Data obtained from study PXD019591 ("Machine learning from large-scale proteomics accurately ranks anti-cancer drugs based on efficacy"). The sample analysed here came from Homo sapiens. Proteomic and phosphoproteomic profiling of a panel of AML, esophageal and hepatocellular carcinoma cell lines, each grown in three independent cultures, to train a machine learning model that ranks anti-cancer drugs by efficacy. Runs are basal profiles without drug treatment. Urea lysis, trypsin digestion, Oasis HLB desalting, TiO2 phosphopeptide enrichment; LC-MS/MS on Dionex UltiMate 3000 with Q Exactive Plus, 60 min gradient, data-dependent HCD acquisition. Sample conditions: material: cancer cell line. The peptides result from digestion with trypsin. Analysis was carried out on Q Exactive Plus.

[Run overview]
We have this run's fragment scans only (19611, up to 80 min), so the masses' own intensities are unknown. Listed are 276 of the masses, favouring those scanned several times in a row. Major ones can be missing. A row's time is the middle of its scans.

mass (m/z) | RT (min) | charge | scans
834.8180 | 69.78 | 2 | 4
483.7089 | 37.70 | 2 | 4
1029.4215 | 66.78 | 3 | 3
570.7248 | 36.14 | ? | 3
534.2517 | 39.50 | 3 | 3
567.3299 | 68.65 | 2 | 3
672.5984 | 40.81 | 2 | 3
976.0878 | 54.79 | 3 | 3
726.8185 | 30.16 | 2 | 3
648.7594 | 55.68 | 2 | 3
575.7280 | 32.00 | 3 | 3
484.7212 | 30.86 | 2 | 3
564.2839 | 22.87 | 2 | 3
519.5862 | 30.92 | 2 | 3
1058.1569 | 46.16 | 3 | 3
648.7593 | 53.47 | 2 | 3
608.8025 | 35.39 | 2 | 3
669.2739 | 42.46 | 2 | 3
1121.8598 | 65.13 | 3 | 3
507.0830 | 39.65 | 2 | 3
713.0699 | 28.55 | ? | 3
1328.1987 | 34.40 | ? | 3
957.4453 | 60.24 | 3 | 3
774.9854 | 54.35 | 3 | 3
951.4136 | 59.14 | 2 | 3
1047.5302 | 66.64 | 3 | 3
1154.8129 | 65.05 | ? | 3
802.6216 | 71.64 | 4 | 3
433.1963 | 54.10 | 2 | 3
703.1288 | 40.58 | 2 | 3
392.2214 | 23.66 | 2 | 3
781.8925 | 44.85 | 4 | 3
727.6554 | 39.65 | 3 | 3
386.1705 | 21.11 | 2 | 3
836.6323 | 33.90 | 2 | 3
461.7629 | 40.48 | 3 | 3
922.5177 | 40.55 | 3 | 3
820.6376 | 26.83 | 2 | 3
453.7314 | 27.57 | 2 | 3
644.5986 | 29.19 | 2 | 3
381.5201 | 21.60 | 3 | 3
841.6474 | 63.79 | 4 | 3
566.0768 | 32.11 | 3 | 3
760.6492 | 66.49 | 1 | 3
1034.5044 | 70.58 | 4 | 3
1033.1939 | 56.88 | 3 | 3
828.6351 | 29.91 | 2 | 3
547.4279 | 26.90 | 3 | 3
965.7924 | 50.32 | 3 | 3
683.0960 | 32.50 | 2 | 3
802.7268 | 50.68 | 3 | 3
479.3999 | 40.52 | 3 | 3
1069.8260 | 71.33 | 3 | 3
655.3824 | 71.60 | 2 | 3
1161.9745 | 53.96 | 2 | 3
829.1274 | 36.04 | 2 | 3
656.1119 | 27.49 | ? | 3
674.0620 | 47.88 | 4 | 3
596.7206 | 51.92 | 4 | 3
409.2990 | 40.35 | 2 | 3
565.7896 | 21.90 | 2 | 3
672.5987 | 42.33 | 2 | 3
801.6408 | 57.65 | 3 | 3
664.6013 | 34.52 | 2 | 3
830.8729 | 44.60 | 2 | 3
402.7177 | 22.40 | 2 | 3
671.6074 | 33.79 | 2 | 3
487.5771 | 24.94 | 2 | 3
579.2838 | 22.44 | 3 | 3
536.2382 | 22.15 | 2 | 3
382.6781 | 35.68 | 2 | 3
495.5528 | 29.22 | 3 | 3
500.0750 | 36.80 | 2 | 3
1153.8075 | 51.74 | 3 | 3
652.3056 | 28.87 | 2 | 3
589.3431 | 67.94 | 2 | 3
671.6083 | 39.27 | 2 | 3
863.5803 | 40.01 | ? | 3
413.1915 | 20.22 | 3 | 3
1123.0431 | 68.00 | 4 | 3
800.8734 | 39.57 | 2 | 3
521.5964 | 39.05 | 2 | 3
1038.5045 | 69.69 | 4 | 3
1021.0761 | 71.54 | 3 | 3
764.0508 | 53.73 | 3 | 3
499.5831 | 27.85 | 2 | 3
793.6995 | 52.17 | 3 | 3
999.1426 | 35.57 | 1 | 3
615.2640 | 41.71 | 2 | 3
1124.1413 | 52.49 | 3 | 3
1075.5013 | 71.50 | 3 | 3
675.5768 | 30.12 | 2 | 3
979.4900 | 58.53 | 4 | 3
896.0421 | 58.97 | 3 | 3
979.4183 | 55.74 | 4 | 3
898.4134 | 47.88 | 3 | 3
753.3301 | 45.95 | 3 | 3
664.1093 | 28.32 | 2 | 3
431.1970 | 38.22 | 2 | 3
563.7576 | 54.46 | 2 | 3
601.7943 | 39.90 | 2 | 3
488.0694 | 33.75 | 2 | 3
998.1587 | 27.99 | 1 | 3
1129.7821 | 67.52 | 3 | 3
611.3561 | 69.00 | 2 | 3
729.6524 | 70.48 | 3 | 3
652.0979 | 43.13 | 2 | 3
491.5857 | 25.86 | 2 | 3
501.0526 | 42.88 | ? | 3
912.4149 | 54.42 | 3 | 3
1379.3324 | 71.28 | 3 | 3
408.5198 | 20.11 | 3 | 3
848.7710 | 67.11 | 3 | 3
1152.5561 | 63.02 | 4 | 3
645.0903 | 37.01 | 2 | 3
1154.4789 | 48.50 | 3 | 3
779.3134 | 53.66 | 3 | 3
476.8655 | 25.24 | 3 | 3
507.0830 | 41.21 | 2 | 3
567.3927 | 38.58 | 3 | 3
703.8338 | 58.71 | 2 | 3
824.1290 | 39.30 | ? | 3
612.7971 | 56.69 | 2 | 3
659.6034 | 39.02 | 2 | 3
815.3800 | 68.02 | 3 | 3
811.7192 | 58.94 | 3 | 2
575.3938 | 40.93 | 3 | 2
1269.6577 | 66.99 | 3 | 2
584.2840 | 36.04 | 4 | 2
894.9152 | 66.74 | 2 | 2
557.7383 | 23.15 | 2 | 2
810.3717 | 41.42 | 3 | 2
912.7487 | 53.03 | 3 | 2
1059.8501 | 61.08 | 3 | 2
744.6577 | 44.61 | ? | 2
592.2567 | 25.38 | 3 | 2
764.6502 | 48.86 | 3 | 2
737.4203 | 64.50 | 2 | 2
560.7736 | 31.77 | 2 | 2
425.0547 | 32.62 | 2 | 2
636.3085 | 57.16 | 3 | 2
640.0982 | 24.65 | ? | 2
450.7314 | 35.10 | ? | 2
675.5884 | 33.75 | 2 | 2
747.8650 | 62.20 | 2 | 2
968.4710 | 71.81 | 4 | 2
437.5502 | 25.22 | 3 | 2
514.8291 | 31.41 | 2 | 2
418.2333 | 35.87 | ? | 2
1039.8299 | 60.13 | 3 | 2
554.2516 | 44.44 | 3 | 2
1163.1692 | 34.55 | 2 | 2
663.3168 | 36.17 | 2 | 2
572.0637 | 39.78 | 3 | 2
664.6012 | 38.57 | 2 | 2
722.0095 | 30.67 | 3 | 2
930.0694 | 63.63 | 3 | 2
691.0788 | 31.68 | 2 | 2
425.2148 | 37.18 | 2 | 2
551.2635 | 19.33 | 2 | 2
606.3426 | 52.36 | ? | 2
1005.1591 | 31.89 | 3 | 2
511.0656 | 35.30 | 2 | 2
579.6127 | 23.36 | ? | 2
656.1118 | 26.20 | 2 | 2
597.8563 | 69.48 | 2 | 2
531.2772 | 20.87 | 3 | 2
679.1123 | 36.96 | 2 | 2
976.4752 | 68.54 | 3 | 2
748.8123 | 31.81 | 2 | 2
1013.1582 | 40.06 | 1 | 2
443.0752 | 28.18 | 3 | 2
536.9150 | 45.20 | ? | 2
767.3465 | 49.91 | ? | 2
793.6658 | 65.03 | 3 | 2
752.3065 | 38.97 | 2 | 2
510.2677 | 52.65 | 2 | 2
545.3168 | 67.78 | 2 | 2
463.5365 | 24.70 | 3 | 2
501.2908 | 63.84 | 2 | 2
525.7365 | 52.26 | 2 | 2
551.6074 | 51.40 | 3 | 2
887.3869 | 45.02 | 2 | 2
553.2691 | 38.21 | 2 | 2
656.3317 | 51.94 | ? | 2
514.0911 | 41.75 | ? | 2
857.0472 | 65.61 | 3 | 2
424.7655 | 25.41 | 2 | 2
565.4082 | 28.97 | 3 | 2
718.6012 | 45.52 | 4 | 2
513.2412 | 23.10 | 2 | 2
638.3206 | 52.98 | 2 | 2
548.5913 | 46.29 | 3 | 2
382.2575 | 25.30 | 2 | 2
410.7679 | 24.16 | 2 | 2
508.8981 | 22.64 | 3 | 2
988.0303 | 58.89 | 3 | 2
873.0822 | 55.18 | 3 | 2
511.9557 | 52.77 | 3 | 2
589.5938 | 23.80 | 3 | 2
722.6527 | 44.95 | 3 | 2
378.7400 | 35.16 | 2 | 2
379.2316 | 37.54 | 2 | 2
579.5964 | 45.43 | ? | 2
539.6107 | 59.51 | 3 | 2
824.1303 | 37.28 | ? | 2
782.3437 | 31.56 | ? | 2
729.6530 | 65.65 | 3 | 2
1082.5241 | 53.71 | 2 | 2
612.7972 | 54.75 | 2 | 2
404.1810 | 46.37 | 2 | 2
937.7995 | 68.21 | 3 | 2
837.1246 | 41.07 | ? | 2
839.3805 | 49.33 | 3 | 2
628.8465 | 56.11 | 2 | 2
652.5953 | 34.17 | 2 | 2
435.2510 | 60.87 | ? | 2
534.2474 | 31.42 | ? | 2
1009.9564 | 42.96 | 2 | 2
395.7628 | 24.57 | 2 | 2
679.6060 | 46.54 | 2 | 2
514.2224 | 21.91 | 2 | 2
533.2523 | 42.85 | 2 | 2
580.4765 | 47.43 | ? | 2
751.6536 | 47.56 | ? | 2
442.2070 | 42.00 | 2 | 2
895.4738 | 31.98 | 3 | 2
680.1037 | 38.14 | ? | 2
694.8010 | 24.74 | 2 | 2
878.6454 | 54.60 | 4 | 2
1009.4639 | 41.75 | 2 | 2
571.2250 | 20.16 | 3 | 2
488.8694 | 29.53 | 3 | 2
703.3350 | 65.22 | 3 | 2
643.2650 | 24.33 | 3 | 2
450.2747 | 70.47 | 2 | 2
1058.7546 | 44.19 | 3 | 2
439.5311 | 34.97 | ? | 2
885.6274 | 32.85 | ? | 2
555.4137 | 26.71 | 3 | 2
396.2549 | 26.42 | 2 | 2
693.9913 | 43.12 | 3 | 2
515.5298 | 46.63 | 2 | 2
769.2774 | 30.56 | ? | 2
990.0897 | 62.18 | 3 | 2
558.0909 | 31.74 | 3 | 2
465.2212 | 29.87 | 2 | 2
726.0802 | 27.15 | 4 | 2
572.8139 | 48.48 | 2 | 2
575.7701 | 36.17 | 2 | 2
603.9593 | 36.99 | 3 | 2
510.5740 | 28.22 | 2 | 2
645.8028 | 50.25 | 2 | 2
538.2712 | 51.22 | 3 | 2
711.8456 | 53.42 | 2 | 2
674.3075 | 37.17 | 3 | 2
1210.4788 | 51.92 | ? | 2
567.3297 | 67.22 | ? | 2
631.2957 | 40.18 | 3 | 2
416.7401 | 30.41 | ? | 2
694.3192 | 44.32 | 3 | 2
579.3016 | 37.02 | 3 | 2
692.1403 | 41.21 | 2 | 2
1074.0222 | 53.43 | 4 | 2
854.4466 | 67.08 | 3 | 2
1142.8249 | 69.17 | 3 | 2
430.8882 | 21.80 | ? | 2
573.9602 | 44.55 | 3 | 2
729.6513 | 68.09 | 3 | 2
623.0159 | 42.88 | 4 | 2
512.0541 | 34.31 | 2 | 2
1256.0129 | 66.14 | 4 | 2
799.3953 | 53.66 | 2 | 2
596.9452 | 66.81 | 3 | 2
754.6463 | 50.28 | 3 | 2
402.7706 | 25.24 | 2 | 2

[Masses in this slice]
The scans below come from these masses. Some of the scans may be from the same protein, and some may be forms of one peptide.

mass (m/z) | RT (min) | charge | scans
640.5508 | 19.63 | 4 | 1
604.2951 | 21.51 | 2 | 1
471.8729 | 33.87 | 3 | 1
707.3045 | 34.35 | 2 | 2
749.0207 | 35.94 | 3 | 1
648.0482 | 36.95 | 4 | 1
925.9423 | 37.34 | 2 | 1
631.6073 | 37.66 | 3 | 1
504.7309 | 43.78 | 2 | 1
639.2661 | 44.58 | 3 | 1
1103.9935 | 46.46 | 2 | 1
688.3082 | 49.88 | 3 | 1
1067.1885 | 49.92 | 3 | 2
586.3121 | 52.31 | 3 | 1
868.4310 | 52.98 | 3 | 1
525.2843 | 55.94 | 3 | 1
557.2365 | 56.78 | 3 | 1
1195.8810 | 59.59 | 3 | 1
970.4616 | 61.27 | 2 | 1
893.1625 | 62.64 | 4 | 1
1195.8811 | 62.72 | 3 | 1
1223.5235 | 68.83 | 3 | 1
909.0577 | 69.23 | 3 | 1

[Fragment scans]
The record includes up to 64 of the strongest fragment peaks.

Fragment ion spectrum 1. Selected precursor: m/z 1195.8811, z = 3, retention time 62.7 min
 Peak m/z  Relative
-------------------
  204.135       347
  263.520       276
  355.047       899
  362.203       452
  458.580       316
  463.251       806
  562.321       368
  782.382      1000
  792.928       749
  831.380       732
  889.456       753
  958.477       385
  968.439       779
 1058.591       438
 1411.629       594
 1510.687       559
Proposed peptides:
* GISEDSHLESLQDVGQSAAPTFM(+15.99)IS(+79.97)PETVTGTGK - 90%
Labelled peaks:
* 204.135 = y2
* 362.203 = y4
* 463.251 = y5
* 562.321 = y6
* 889.456 = y9
* 831.380 = y15++
* 968.439 = b9
* 1411.629 = b13
* 1510.687 = b14
* 958.477 = y10-H3PO4
* 782.382 = y15-H3PO4++

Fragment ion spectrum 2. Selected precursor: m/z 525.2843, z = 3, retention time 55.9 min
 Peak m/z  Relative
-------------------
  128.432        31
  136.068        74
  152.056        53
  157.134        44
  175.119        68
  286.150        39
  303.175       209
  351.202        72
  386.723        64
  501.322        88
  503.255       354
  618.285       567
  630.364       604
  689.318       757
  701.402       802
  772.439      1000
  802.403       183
Proposed peptides:
* MSRPSSRAIYLHR - 90%
Labelled peaks:
* 175.119 = y1
* 701.402 = y5
* 351.202 = y5++
* 772.439 = y6
* 386.723 = y6++
* 802.403 = b7
* 286.150 = y4-NH3++

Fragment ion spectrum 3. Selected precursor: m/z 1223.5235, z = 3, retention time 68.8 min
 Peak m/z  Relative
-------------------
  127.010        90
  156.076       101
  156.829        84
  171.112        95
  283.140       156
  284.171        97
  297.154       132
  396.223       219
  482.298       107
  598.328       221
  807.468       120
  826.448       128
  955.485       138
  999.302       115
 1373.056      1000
Proposed peptides:
* LGGS(+79.97)VLGQIPFLQNC(+57.02)EDEDSDEDDELDSVQHK - 85%
* LGGSVLGQIPFLQNC(+57.02)EDEDS(+79.97)DEDDELDSVQHK - 5%
Labelled peaks, assuming the first:
* 284.171 = y2
* 598.328 = y5
* 826.448 = y7
* 955.485 = y8
* 171.112 = b2
* 297.154 = b4-H3PO4
* 396.223 = b5-H3PO4
* 807.468 = b9-H3PO4

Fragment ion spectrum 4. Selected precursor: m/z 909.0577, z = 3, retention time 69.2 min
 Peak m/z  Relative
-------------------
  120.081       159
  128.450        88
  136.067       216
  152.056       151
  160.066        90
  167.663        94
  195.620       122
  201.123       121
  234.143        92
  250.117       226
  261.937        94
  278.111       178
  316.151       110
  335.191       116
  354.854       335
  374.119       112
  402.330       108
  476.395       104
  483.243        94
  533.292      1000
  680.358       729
Proposed peptides:
* NYS(+79.97)EVIEVDESDVEEDIFPTTSK - 30%
* NYSEVIEVDES(+79.97)DVEEDIFPTTSK - 30%
* anything else - 40%
Labelled peaks, assuming the first:
* 234.143 = y2
* 335.191 = y3
* 533.292 = y5
* 680.358 = y6
* 278.111 = b2
* 250.117 = a2
* 374.119 = internal EED
* 120.081 = immonium F

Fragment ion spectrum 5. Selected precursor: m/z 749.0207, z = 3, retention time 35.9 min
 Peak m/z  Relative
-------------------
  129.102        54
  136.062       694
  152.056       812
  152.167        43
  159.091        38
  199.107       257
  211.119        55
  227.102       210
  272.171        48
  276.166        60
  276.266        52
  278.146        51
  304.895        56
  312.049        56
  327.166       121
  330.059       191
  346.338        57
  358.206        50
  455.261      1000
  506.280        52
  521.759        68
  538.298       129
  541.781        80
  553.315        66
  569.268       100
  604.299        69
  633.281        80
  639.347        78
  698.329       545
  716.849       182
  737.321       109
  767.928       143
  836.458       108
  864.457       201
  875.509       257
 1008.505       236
Proposed peptides:
* PEEGRPVVSGTGNDITT(+79.97)PPNK - 85%
* anything else - 15%
Labelled peaks:
* 358.206 = y3
* 455.261 = y4
* 737.321 = y6
* 227.102 = b2
* 569.268 = b5
* 864.457 = b8
* 1008.505 = b10
* 698.329 = b14++
* 129.102 = y1-H2O
* 538.298 = y5-H3PO4
* 639.347 = y6-H3PO4
* 199.107 = a2
* 836.458 = a8

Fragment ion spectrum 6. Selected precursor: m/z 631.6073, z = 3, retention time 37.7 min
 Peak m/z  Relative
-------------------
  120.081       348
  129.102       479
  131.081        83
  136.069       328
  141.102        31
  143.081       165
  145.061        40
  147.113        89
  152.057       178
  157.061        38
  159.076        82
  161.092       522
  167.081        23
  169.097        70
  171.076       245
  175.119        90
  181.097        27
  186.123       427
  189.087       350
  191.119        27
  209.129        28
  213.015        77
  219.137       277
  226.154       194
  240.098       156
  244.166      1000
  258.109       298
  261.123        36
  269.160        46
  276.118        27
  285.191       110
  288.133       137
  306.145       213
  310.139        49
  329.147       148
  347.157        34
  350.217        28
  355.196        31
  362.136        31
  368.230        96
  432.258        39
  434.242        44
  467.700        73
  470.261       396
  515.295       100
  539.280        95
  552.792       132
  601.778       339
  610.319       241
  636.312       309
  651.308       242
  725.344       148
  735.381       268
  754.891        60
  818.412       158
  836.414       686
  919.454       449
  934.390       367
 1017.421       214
Proposed peptides:
* TSSAFVGKT(+79.97)PEAS(+79.97)PEPK - 99%
Labelled peaks:
* 147.113 = y1
* 244.166 = y2
* 470.261 = y4
* 934.390 = y8
* 467.700 = y8++
* 189.087 = b2
* 276.118 = b3
* 347.157 = b4
* 129.102 = y1-H2O
* 226.154 = y2-H2O
* 355.196 = y3-H2O
* 539.280 = y5-H3PO4
* 610.319 = y6-H3PO4
* 836.414 = y8-H3PO4
* 1017.421 = y9-H3PO4
* 601.778 = y11-H3PO4++
* 651.308 = y12-H3PO4++
* 171.076 = b2-H2O
* 258.109 = b3-H2O
* 329.147 = b4-H2O
* 161.092 = a2
* 131.081 = internal SA-CO
* 159.076 = internal SA
* 186.123 = internal GK
* 285.191 = internal VGK
* 288.133 = internal SAF-H2O
* 306.145 = internal SAF
* 432.258 = internal FVGK
* 120.081 = immonium F

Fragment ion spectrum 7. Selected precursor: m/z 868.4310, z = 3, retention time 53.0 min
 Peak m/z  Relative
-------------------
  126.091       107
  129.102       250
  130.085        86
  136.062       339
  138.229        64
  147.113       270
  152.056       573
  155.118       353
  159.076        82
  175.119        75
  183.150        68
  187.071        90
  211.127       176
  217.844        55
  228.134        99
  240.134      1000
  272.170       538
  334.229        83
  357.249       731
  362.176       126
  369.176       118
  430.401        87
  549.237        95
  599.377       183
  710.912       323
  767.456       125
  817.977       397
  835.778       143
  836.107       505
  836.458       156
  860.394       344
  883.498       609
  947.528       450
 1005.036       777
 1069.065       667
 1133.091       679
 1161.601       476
Proposed peptides:
* S(+79.97)LGEQDQMTLRPPEKVDLEPLK - 99%
Labelled peaks:
* 147.113 = y1
* 357.249 = y3
* 599.377 = y5
* 710.912 = y12++
* 767.456 = y13++
* 817.977 = y14++
* 883.498 = y15++
* 947.528 = y16++
* 1005.036 = y17++
* 1069.065 = y18++
* 129.102 = y1-H2O
* 130.085 = y1-NH3
* 240.134 = b3-H3PO4
* 369.176 = b4-H3PO4
* 835.778 = precursor-H3PO4+++
* 159.076 = internal GE-CO
* 187.071 = internal GE

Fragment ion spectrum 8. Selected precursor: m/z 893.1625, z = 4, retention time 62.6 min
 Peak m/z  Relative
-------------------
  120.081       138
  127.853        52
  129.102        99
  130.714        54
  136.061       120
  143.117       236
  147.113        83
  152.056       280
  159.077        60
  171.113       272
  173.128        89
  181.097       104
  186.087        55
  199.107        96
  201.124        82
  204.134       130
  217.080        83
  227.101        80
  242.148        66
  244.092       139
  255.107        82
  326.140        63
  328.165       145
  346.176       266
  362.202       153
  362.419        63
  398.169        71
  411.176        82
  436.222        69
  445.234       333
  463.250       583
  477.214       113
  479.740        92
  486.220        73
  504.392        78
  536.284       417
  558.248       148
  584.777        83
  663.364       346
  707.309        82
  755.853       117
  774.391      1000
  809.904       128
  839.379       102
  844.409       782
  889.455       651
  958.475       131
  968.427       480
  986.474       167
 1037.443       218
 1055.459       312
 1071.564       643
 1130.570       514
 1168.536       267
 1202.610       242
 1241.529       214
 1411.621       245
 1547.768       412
Against scan 1, the neutral mass is about 16.00 Da lighter. Shared peaks include scan 1's b9, b13, y2, y4, y5 and y9.
Proposed peptides:
* GISEDSHLESLQDVGQSAAPTFMIS(+79.97)PETVTGTGK - 99%
Labelled peaks:
* 147.113 = y1
* 204.134 = y2
* 362.202 = y4
* 463.250 = y5
* 663.364 = y7
* 889.455 = y9
* 445.234 = y9++
* 171.113 = b2
* 839.379 = b8
* 968.427 = b9
* 1055.459 = b10
* 1168.536 = b11
* 584.777 = b11++
* 1411.621 = b13
* 755.853 = b14++
* 129.102 = y1-H2O
* 774.391 = y8-H2O
* 958.475 = y10-H3PO4
* 479.740 = y10-H3PO4++
* 1071.564 = y11-H3PO4
* 536.284 = y11-H3PO4++
* 1202.610 = y12-H3PO4
* 1547.768 = y15-H3PO4
* 809.904 = y16-H3PO4++
* 1037.443 = b10-H2O
* 143.117 = a2
* 159.077 = internal SA
* 173.128 = internal IS-CO
* 181.097 = internal PT-H2O
* 186.087 = internal GQ
* 199.107 = internal PT
* 201.124 = internal IS
* 217.080 = internal SE
* 227.101 = internal PE
* 242.148 = internal LQ
* 244.092 = internal QD
* 328.165 = internal PTF-H2O
* 346.176 = internal PTF
* 477.214 = internal PTFM
* 120.081 = immonium F

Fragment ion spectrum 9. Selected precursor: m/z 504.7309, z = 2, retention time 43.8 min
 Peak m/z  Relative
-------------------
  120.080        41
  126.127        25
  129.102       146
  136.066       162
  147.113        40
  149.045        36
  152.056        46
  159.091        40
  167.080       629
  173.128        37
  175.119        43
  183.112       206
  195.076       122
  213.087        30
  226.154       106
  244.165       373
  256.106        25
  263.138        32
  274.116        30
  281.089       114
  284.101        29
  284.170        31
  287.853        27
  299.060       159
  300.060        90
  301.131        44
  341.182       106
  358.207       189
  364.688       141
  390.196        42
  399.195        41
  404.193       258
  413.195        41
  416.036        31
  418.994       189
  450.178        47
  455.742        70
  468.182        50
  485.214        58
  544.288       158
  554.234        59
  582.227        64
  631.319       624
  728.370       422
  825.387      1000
Proposed peptides:
* LS(+79.97)PSWNPK - 99%
Labelled peaks:
* 147.113 = y1
* 244.165 = y2
* 358.207 = y3
* 544.288 = y4
* 631.319 = y5
* 728.370 = y6
* 364.688 = y6++
* 281.089 = b2
* 129.102 = y1-H2O
* 226.154 = y2-H2O
* 341.182 = y3-NH3
* 399.195 = y7-H3PO4++
* 183.112 = b2-H3PO4
* 455.742 = precursor-H3PO4++
* 256.106 = internal SW-H2O
* 274.116 = internal SW
* 301.131 = internal WN
* 485.214 = internal PSWN
* 159.091 = immonium W

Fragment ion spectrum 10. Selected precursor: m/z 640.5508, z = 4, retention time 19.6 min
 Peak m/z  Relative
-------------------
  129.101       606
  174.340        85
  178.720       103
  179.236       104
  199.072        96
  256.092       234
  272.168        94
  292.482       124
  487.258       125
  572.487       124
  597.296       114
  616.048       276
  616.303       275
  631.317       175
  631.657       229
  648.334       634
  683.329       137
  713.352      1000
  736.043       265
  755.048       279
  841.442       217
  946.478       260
Proposed peptides:
* S(+79.97)EGEGKPQGEGKPASQAKPESQPR - 90%
Labelled peaks:
* 272.168 = y2
* 487.258 = y4
* 616.303 = y5
* 713.352 = y6
* 841.442 = y7
* 648.334 = y12++
* 946.478 = y18++
* 631.317 = y18+++
* 736.043 = y21+++
* 755.048 = y22+++
* 199.072 = b2-H3PO4
* 256.092 = b3-H3PO4
* 616.048 = precursor-H3PO4++++
* 597.296 = internal PQGEGK
* 631.657 = y18+++ 13C

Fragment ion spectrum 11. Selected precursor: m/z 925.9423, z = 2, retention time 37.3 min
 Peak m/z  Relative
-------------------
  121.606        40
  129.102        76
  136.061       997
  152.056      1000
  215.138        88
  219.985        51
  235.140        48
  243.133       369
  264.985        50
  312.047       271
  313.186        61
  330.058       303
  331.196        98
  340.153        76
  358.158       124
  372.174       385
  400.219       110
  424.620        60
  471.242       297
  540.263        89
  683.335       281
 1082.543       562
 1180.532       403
Proposed peptides:
* IEEVLSPEGSPSKS(+79.97)PSK - 75%
* anything else - 25%
Labelled peaks:
* 331.196 = y3
* 243.133 = b2
* 372.174 = b3
* 471.242 = b4
* 129.102 = y1-H2O
* 313.186 = y3-H2O
* 400.219 = y4-H3PO4
* 1082.543 = y11-H3PO4
* 215.138 = a2
* 358.158 = internal EEV

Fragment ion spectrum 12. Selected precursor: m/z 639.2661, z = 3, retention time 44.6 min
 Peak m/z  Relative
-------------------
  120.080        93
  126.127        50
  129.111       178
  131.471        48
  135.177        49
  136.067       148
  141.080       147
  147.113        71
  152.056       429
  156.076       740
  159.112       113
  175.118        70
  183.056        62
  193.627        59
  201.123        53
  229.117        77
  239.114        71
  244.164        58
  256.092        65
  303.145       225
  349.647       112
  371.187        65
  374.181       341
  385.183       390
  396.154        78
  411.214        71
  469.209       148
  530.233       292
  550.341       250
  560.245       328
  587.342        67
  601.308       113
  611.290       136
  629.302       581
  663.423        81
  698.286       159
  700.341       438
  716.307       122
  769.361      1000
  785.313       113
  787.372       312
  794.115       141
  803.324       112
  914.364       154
Proposed peptides:
* HTFSGVASVESS(+79.97)SGEAFH - 45%
* HTFSGVASVESSS(+79.97)GEAFH - 25%
* HTFSGVASVES(+79.97)SSGEAFH - 25%
Labelled peaks, assuming the first:
* 156.076 = y1
* 303.145 = y2
* 374.181 = y3
* 560.245 = y5
* 239.114 = b2
* 530.233 = b5
* 629.302 = b6
* 700.341 = b7
* 787.372 = b8
* 803.324 = y8-H3PO4
* 611.290 = b6-H2O
* 769.361 = b8-H2O
* 385.183 = b8-H2O++
* 698.286 = b14-H2O++
* 601.308 = a6
* 201.123 = internal VE-CO
* 229.117 = internal VE
* 120.080 = immonium F

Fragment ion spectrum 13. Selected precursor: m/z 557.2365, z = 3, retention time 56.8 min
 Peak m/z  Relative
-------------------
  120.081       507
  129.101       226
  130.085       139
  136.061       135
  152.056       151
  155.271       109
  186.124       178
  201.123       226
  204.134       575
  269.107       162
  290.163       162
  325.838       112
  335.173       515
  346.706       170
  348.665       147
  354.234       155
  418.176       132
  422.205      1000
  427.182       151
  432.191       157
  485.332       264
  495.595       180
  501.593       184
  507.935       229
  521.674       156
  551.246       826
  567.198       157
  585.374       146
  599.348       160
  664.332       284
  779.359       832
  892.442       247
Proposed peptides:
* NS(+79.97)DMHLLDLESMGK - 99%
Labelled peaks:
* 204.134 = y2
* 335.173 = y3
* 422.205 = y4
* 551.246 = y5
* 664.332 = y6
* 779.359 = y7
* 892.442 = y8
* 129.101 = y1-H2O
* 130.085 = y1-NH3
* 186.124 = y2-H2O
* 567.198 = b5-H3PO4
* 269.107 = internal MH

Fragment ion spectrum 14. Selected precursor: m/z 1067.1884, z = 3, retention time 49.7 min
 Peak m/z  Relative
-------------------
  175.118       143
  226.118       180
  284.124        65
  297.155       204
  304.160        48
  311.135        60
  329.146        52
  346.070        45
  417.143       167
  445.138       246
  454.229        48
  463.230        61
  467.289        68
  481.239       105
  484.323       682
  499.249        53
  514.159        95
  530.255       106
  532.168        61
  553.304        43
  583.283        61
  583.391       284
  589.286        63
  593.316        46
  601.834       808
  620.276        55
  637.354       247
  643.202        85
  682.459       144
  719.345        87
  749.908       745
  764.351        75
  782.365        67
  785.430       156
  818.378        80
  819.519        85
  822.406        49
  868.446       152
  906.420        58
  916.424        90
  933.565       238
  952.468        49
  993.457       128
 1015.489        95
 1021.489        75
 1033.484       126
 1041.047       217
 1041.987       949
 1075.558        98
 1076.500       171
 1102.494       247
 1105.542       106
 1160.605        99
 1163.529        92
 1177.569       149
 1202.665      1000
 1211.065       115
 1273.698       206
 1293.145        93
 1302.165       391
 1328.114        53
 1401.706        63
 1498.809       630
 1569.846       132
Proposed peptides:
* VASGPSPGEGIS(+79.97)PQSAQAPQAPGDNHVVPVLR - 90%
Labelled peaks:
* 175.118 = y1
* 484.323 = y4
* 583.391 = y5
* 682.459 = y6
* 819.519 = y7
* 933.565 = y8
* 553.304 = y10++
* 1202.665 = y11
* 601.834 = y11++
* 1273.698 = y12
* 637.354 = y12++
* 1498.809 = y14
* 749.908 = y14++
* 1569.846 = y15
* 785.430 = y15++
* 1041.047 = y20++
* 499.249 = b6
* 782.365 = b9
* 952.468 = b11
* 593.316 = y11-NH3++
* 1075.558 = y21-H3PO4++
* 1160.605 = y23-H3PO4++
* 1302.165 = y26-H3PO4++
* 297.155 = b4-H2O
* 481.239 = b6-H2O
* 764.351 = b9-H2O
* 1021.489 = b12-H3PO4
* 226.118 = internal PQ
* 284.124 = internal PGE
* 329.146 = internal SGPS
* 454.229 = internal PGEGI
* 583.283 = internal PQSAQA
* 620.276 = internal PGDNHV

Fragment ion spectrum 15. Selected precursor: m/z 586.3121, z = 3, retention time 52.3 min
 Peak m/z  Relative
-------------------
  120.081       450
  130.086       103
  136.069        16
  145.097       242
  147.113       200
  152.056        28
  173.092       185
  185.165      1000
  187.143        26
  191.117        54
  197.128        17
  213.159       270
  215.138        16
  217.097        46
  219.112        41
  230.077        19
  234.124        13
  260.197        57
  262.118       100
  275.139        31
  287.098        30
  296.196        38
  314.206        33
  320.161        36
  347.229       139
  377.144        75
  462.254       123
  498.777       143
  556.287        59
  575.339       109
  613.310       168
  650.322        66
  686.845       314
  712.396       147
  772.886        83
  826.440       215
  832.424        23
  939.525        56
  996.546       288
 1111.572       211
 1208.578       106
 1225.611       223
Proposed peptides:
* LVQAQNLTQGWEEIK - 55%
* anything else - 45%
Labelled peaks:
* 147.113 = y1
* 260.197 = y2
* 772.886 = y13++
* 213.159 = b2
* 996.546 = b9
* 130.086 = y1-NH3
* 185.165 = a2

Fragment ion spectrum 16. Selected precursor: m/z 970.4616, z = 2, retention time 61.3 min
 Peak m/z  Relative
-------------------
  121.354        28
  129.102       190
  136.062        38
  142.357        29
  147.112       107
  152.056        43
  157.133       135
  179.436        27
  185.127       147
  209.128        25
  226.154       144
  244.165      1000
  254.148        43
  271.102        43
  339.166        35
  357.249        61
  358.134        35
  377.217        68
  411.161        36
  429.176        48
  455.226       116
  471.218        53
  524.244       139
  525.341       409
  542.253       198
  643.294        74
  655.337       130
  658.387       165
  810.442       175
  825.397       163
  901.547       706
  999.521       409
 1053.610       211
Proposed peptides:
* ALS(+79.97)SGGSITSPPLS(+79.97)PALPK - 35%
* ALSSGGS(+79.97)ITSPPLS(+79.97)PALPK - 25%
* ALSSGGSITS(+79.97)PPLS(+79.97)PALPK - 20%
* ALSS(+79.97)GGSITSPPLS(+79.97)PALPK - 15%
Labelled peaks, assuming the first:
* 147.112 = y1
* 244.165 = y2
* 357.249 = y3
* 525.341 = y5
* 999.521 = y9
* 185.127 = b2
* 129.102 = y1-H2O
* 226.154 = y2-H2O
* 901.547 = y9-H3PO4
* 254.148 = b3-H3PO4
* 455.226 = b6-H3PO4
* 542.253 = b7-H3PO4
* 655.337 = b8-H3PO4
* 157.133 = a2

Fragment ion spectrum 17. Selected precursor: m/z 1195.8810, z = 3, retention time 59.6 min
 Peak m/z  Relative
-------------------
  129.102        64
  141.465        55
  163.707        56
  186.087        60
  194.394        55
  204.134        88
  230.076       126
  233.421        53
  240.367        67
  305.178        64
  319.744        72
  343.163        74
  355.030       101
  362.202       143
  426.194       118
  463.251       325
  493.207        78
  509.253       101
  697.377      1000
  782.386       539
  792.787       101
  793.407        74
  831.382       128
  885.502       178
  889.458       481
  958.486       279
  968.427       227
Same precursor as scan 1, but 3 min earlier. Shared peaks include that scan's b9, y2, y4, y5, y9 and y15++.
Proposed peptides:
* GISEDSHLESLQDVGQSAAPTFM(+15.99)IS(+79.97)PETVTGTGK - 60%
* anything else - 40%
Labelled peaks:
* 204.134 = y2
* 305.178 = y3
* 362.202 = y4
* 463.251 = y5
* 889.458 = y9
* 831.382 = y15++
* 968.427 = b9
* 129.102 = y1-H2O
* 958.486 = y10-H3PO4
* 782.386 = y15-H3PO4++
* 186.087 = internal GQ
* 493.207 = internal PTFM(+15.99)

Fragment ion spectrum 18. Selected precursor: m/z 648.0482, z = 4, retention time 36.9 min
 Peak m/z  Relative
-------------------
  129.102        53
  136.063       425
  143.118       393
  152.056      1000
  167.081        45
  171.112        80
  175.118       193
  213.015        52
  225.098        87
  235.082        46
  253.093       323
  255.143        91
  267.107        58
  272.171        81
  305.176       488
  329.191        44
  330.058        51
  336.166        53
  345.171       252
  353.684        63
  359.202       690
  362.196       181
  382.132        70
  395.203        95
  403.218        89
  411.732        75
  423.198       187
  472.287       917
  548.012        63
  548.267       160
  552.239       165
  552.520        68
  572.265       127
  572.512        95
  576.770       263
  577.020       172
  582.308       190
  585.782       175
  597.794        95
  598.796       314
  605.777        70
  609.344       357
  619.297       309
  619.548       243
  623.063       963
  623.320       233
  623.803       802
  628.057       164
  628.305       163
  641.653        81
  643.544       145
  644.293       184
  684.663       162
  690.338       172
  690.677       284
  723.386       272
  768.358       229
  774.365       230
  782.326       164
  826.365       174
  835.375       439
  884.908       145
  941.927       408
Proposed peptides:
* AVDHEETPVRYS(+79.97)SSEVNHLSPR - 35%
* AVDHEETPVRYSS(+79.97)SEVNHLSPR - 30%
* AVDHEETPVRYSSS(+79.97)EVNHLSPR - 30%
Labelled peaks, assuming the first:
* 175.118 = y1
* 272.171 = y2
* 359.202 = y3
* 472.287 = y4
* 609.344 = y5
* 305.176 = y5++
* 723.386 = y6
* 362.196 = y6++
* 411.732 = y7++
* 171.112 = b2
* 423.198 = b4
* 552.239 = b5
* 782.326 = b7
* 255.143 = y2-NH3
* 353.684 = y6-NH3++
* 403.218 = y7-NH3++
* 597.794 = y11-H3PO4++
* 835.375 = b15-H3PO4++
* 884.908 = b16-H3PO4++
* 941.927 = b17-H3PO4++
* 143.118 = a2
* 395.203 = a4
* 643.544 = precursor-H2O++++
* 382.132 = internal DHE

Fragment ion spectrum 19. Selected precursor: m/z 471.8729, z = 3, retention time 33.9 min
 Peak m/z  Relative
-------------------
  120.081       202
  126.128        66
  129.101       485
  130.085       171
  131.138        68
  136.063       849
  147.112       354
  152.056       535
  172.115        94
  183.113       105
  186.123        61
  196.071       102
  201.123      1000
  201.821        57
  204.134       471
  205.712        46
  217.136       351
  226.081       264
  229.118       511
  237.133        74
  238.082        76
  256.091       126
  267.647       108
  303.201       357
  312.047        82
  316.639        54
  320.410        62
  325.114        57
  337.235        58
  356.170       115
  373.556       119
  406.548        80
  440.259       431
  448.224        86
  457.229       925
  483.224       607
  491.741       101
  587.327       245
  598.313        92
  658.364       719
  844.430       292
Proposed peptides:
* VESSS(+79.97)GEAFHVGK - 80%
* VES(+79.97)SSGEAFHVGK - 10%
* VESS(+79.97)SGEAFHVGK - 5%
Labelled peaks, assuming the first:
* 147.112 = y1
* 204.134 = y2
* 303.201 = y3
* 440.259 = y4
* 587.327 = y5
* 658.364 = y6
* 844.430 = y8
* 229.118 = b2
* 129.101 = y1-H2O
* 130.085 = y1-NH3
* 186.123 = y2-H2O
* 457.229 = y9-H3PO4++
* 201.123 = a2
* 237.133 = internal HV
* 356.170 = internal AFH
* 120.081 = immonium F

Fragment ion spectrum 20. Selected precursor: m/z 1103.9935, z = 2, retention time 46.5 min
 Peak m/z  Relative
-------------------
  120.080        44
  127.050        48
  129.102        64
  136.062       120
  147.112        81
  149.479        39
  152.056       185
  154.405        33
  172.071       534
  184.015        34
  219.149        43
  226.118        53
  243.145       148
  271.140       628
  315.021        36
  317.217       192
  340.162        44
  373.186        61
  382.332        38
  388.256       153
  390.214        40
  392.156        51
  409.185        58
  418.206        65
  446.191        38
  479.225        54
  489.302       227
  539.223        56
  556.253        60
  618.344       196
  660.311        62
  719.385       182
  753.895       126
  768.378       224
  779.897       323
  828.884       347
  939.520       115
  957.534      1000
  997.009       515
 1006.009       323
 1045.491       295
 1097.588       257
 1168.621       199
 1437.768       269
Proposed peptides:
* GNVFSS(+79.97)PTAAGT(+79.97)PNKETAGLK - 85%
* GNVFS(+79.97)SPTAAGT(+79.97)PNKETAGLK - 10%
Labelled peaks, assuming the first:
* 147.112 = y1
* 317.217 = y3
* 388.256 = y4
* 489.302 = y5
* 618.344 = y6
* 957.534 = y9
* 768.378 = y15++
* 172.071 = b2
* 271.140 = b3
* 418.206 = b4
* 129.102 = y1-H2O
* 939.520 = y9-H2O
* 1097.588 = y11-H3PO4
* 1168.621 = y12-H3PO4
* 1437.768 = y15-H3PO4
* 719.385 = y15-H3PO4++
* 243.145 = a3
* 390.214 = a4
* 120.080 = immonium F

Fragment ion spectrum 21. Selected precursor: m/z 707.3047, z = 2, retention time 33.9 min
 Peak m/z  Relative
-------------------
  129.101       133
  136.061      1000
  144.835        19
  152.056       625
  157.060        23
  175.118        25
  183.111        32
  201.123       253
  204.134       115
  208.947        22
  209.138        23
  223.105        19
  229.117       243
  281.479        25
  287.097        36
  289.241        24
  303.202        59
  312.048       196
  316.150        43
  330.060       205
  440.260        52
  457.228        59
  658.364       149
Proposed peptides:
* VESSS(+79.97)GEAFHVGK - 90%
* VESS(+79.97)SGEAFHVGK - 10%
Labelled peaks, assuming the first:
* 204.134 = y2
* 303.202 = y3
* 440.260 = y4
* 658.364 = y6
* 229.117 = b2
* 316.150 = b3
* 129.101 = y1-H2O
* 457.228 = y9-H3PO4++
* 201.123 = a2

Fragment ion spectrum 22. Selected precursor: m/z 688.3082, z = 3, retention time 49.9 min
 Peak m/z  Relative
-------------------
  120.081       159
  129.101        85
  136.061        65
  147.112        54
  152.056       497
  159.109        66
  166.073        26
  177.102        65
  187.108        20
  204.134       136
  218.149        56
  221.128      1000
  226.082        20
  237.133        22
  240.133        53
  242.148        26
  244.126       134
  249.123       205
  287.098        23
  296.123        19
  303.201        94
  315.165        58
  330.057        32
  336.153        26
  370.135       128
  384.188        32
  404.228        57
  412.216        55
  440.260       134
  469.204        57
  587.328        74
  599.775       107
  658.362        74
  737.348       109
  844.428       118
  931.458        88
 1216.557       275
Proposed peptides:
* TFSGVASVES(+79.97)SSGEAFHVGK - 45%
* TFSGVAS(+79.97)VESSSGEAFHVGK - 30%
* TFSGVASVESS(+79.97)SGEAFHVGK - 20%
Labelled peaks, assuming the first:
* 147.112 = y1
* 204.134 = y2
* 303.201 = y3
* 440.260 = y4
* 587.328 = y5
* 658.362 = y6
* 844.428 = y8
* 931.458 = y9
* 249.123 = b2
* 336.153 = b3
* 129.101 = y1-H2O
* 187.108 = y2-NH3
* 1216.557 = y12-H3PO4
* 737.348 = y15-H3PO4++
* 221.128 = a2
* 237.133 = internal HV
* 244.126 = internal SGV
* 315.165 = internal SGVA
* 120.081 = immonium F

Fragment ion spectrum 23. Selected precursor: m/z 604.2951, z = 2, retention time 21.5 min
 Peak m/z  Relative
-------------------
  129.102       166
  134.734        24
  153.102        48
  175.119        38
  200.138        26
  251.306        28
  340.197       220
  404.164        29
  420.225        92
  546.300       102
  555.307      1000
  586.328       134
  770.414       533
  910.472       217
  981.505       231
Proposed peptides:
* KAAS(+79.97)PSPQSVR - 99%
Labelled peaks:
* 175.119 = y1
* 586.328 = y5
* 770.414 = y7
* 200.138 = b2
* 420.225 = y8-H3PO4++
* 910.472 = y9-H3PO4
* 981.505 = y10-H3PO4
* 340.197 = b4-H3PO4
* 555.307 = precursor-H3PO4++

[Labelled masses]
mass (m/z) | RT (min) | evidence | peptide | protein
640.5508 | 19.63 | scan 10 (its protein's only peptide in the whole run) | S(+79.97)EGEGKPQGEGKPASQAKPESQPR | TCEAL3 (rests on one peptide)
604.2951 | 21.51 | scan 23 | KAAS(+79.97)PSPQSVR | SRRM1
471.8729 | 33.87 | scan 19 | VESSS(+79.97)GEAFHVGK (site uncertain) | AHSG of Bos taurus, a contaminant
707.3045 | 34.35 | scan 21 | VESSS(+79.97)GEAFHVGK (site uncertain) | AHSG of Bos taurus, a contaminant
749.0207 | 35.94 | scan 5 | PEEGRPVVSGTGNDITT(+79.97)PPNK | MAP4
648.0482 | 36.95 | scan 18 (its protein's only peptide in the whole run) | AVDHEETPVRYS(+79.97)SSEVNHLSPR (site uncertain) | DCBLD2 (rests on one peptide)
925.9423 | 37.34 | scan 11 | IEEVLSPEGSPSKS(+79.97)PSK (uncertain) | ADD3, if the peptide is right
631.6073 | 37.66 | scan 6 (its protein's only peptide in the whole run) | TSSAFVGKT(+79.97)PEAS(+79.97)PEPK | PSMD1 (rests on one peptide)
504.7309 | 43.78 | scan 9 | LS(+79.97)PSWNPK | ATG2B
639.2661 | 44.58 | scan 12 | HTFSGVASVESS(+79.97)SGEAFH (site uncertain) | AHSG of Bos taurus, a contaminant
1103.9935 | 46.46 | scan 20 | GNVFSS(+79.97)PTAAGT(+79.97)PNKETAGLK (site uncertain) | CALD1 (or a close relative)
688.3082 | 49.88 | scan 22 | TFSGVASVES(+79.97)SSGEAFHVGK (site uncertain) | AHSG of Bos taurus, a contaminant
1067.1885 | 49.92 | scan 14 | VASGPSPGEGIS(+79.97)PQSAQAPQAPGDNHVVPVLR | MVP
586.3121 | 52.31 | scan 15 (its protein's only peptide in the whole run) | LVQAQNLTQGWEEIK (uncertain) | SYNE1, if the peptide is right (rests on one peptide)
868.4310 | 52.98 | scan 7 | S(+79.97)LGEQDQMTLRPPEKVDLEPLK | NES
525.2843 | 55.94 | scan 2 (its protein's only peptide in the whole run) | MSRPSSRAIYLHR | EPS8L3 (rests on one peptide)
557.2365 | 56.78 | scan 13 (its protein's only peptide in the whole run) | NS(+79.97)DMHLLDLESMGK | RABGAP1 (rests on one peptide)
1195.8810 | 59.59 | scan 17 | GISEDSHLESLQDVGQSAAPTFM(+15.99)IS(+79.97)PETVTGTGK (uncertain) | MAP4, if the peptide is right
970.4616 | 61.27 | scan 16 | ALS(+79.97)SGGSITSPPLS(+79.97)PALPK (site uncertain) | GIGYF2
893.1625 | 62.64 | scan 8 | GISEDSHLESLQDVGQSAAPTFMIS(+79.97)PETVTGTGK | MAP4
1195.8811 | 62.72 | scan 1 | GISEDSHLESLQDVGQSAAPTFM(+15.99)IS(+79.97)PETVTGTGK | MAP4
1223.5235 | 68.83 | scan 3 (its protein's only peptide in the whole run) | LGGS(+79.97)VLGQIPFLQNC(+57.02)EDEDSDEDDELDSVQHK (site uncertain) | STRN4 (rests on one peptide)
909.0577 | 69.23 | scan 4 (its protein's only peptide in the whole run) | NYS(+79.97)EVIEVDESDVEEDIFPTTSK (only a guess) | MRE11, if the peptide is right (rests on one peptide)

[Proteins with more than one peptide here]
- Scans 1, 5 and 8: 2 peptides of Microtubule-associated protein 4 (MAP4, P27816). These scans cover residues 600-633 and 671-691 of its 1152 residues. Scan 17 may belong here too.
- Scans 12, 19, 21 and 22: 3 peptides of Alpha-2-HS-glycoprotein (AHSG, P12763, Bos taurus), a common contaminant. These scans cover residues 313-333 of its 359 residues.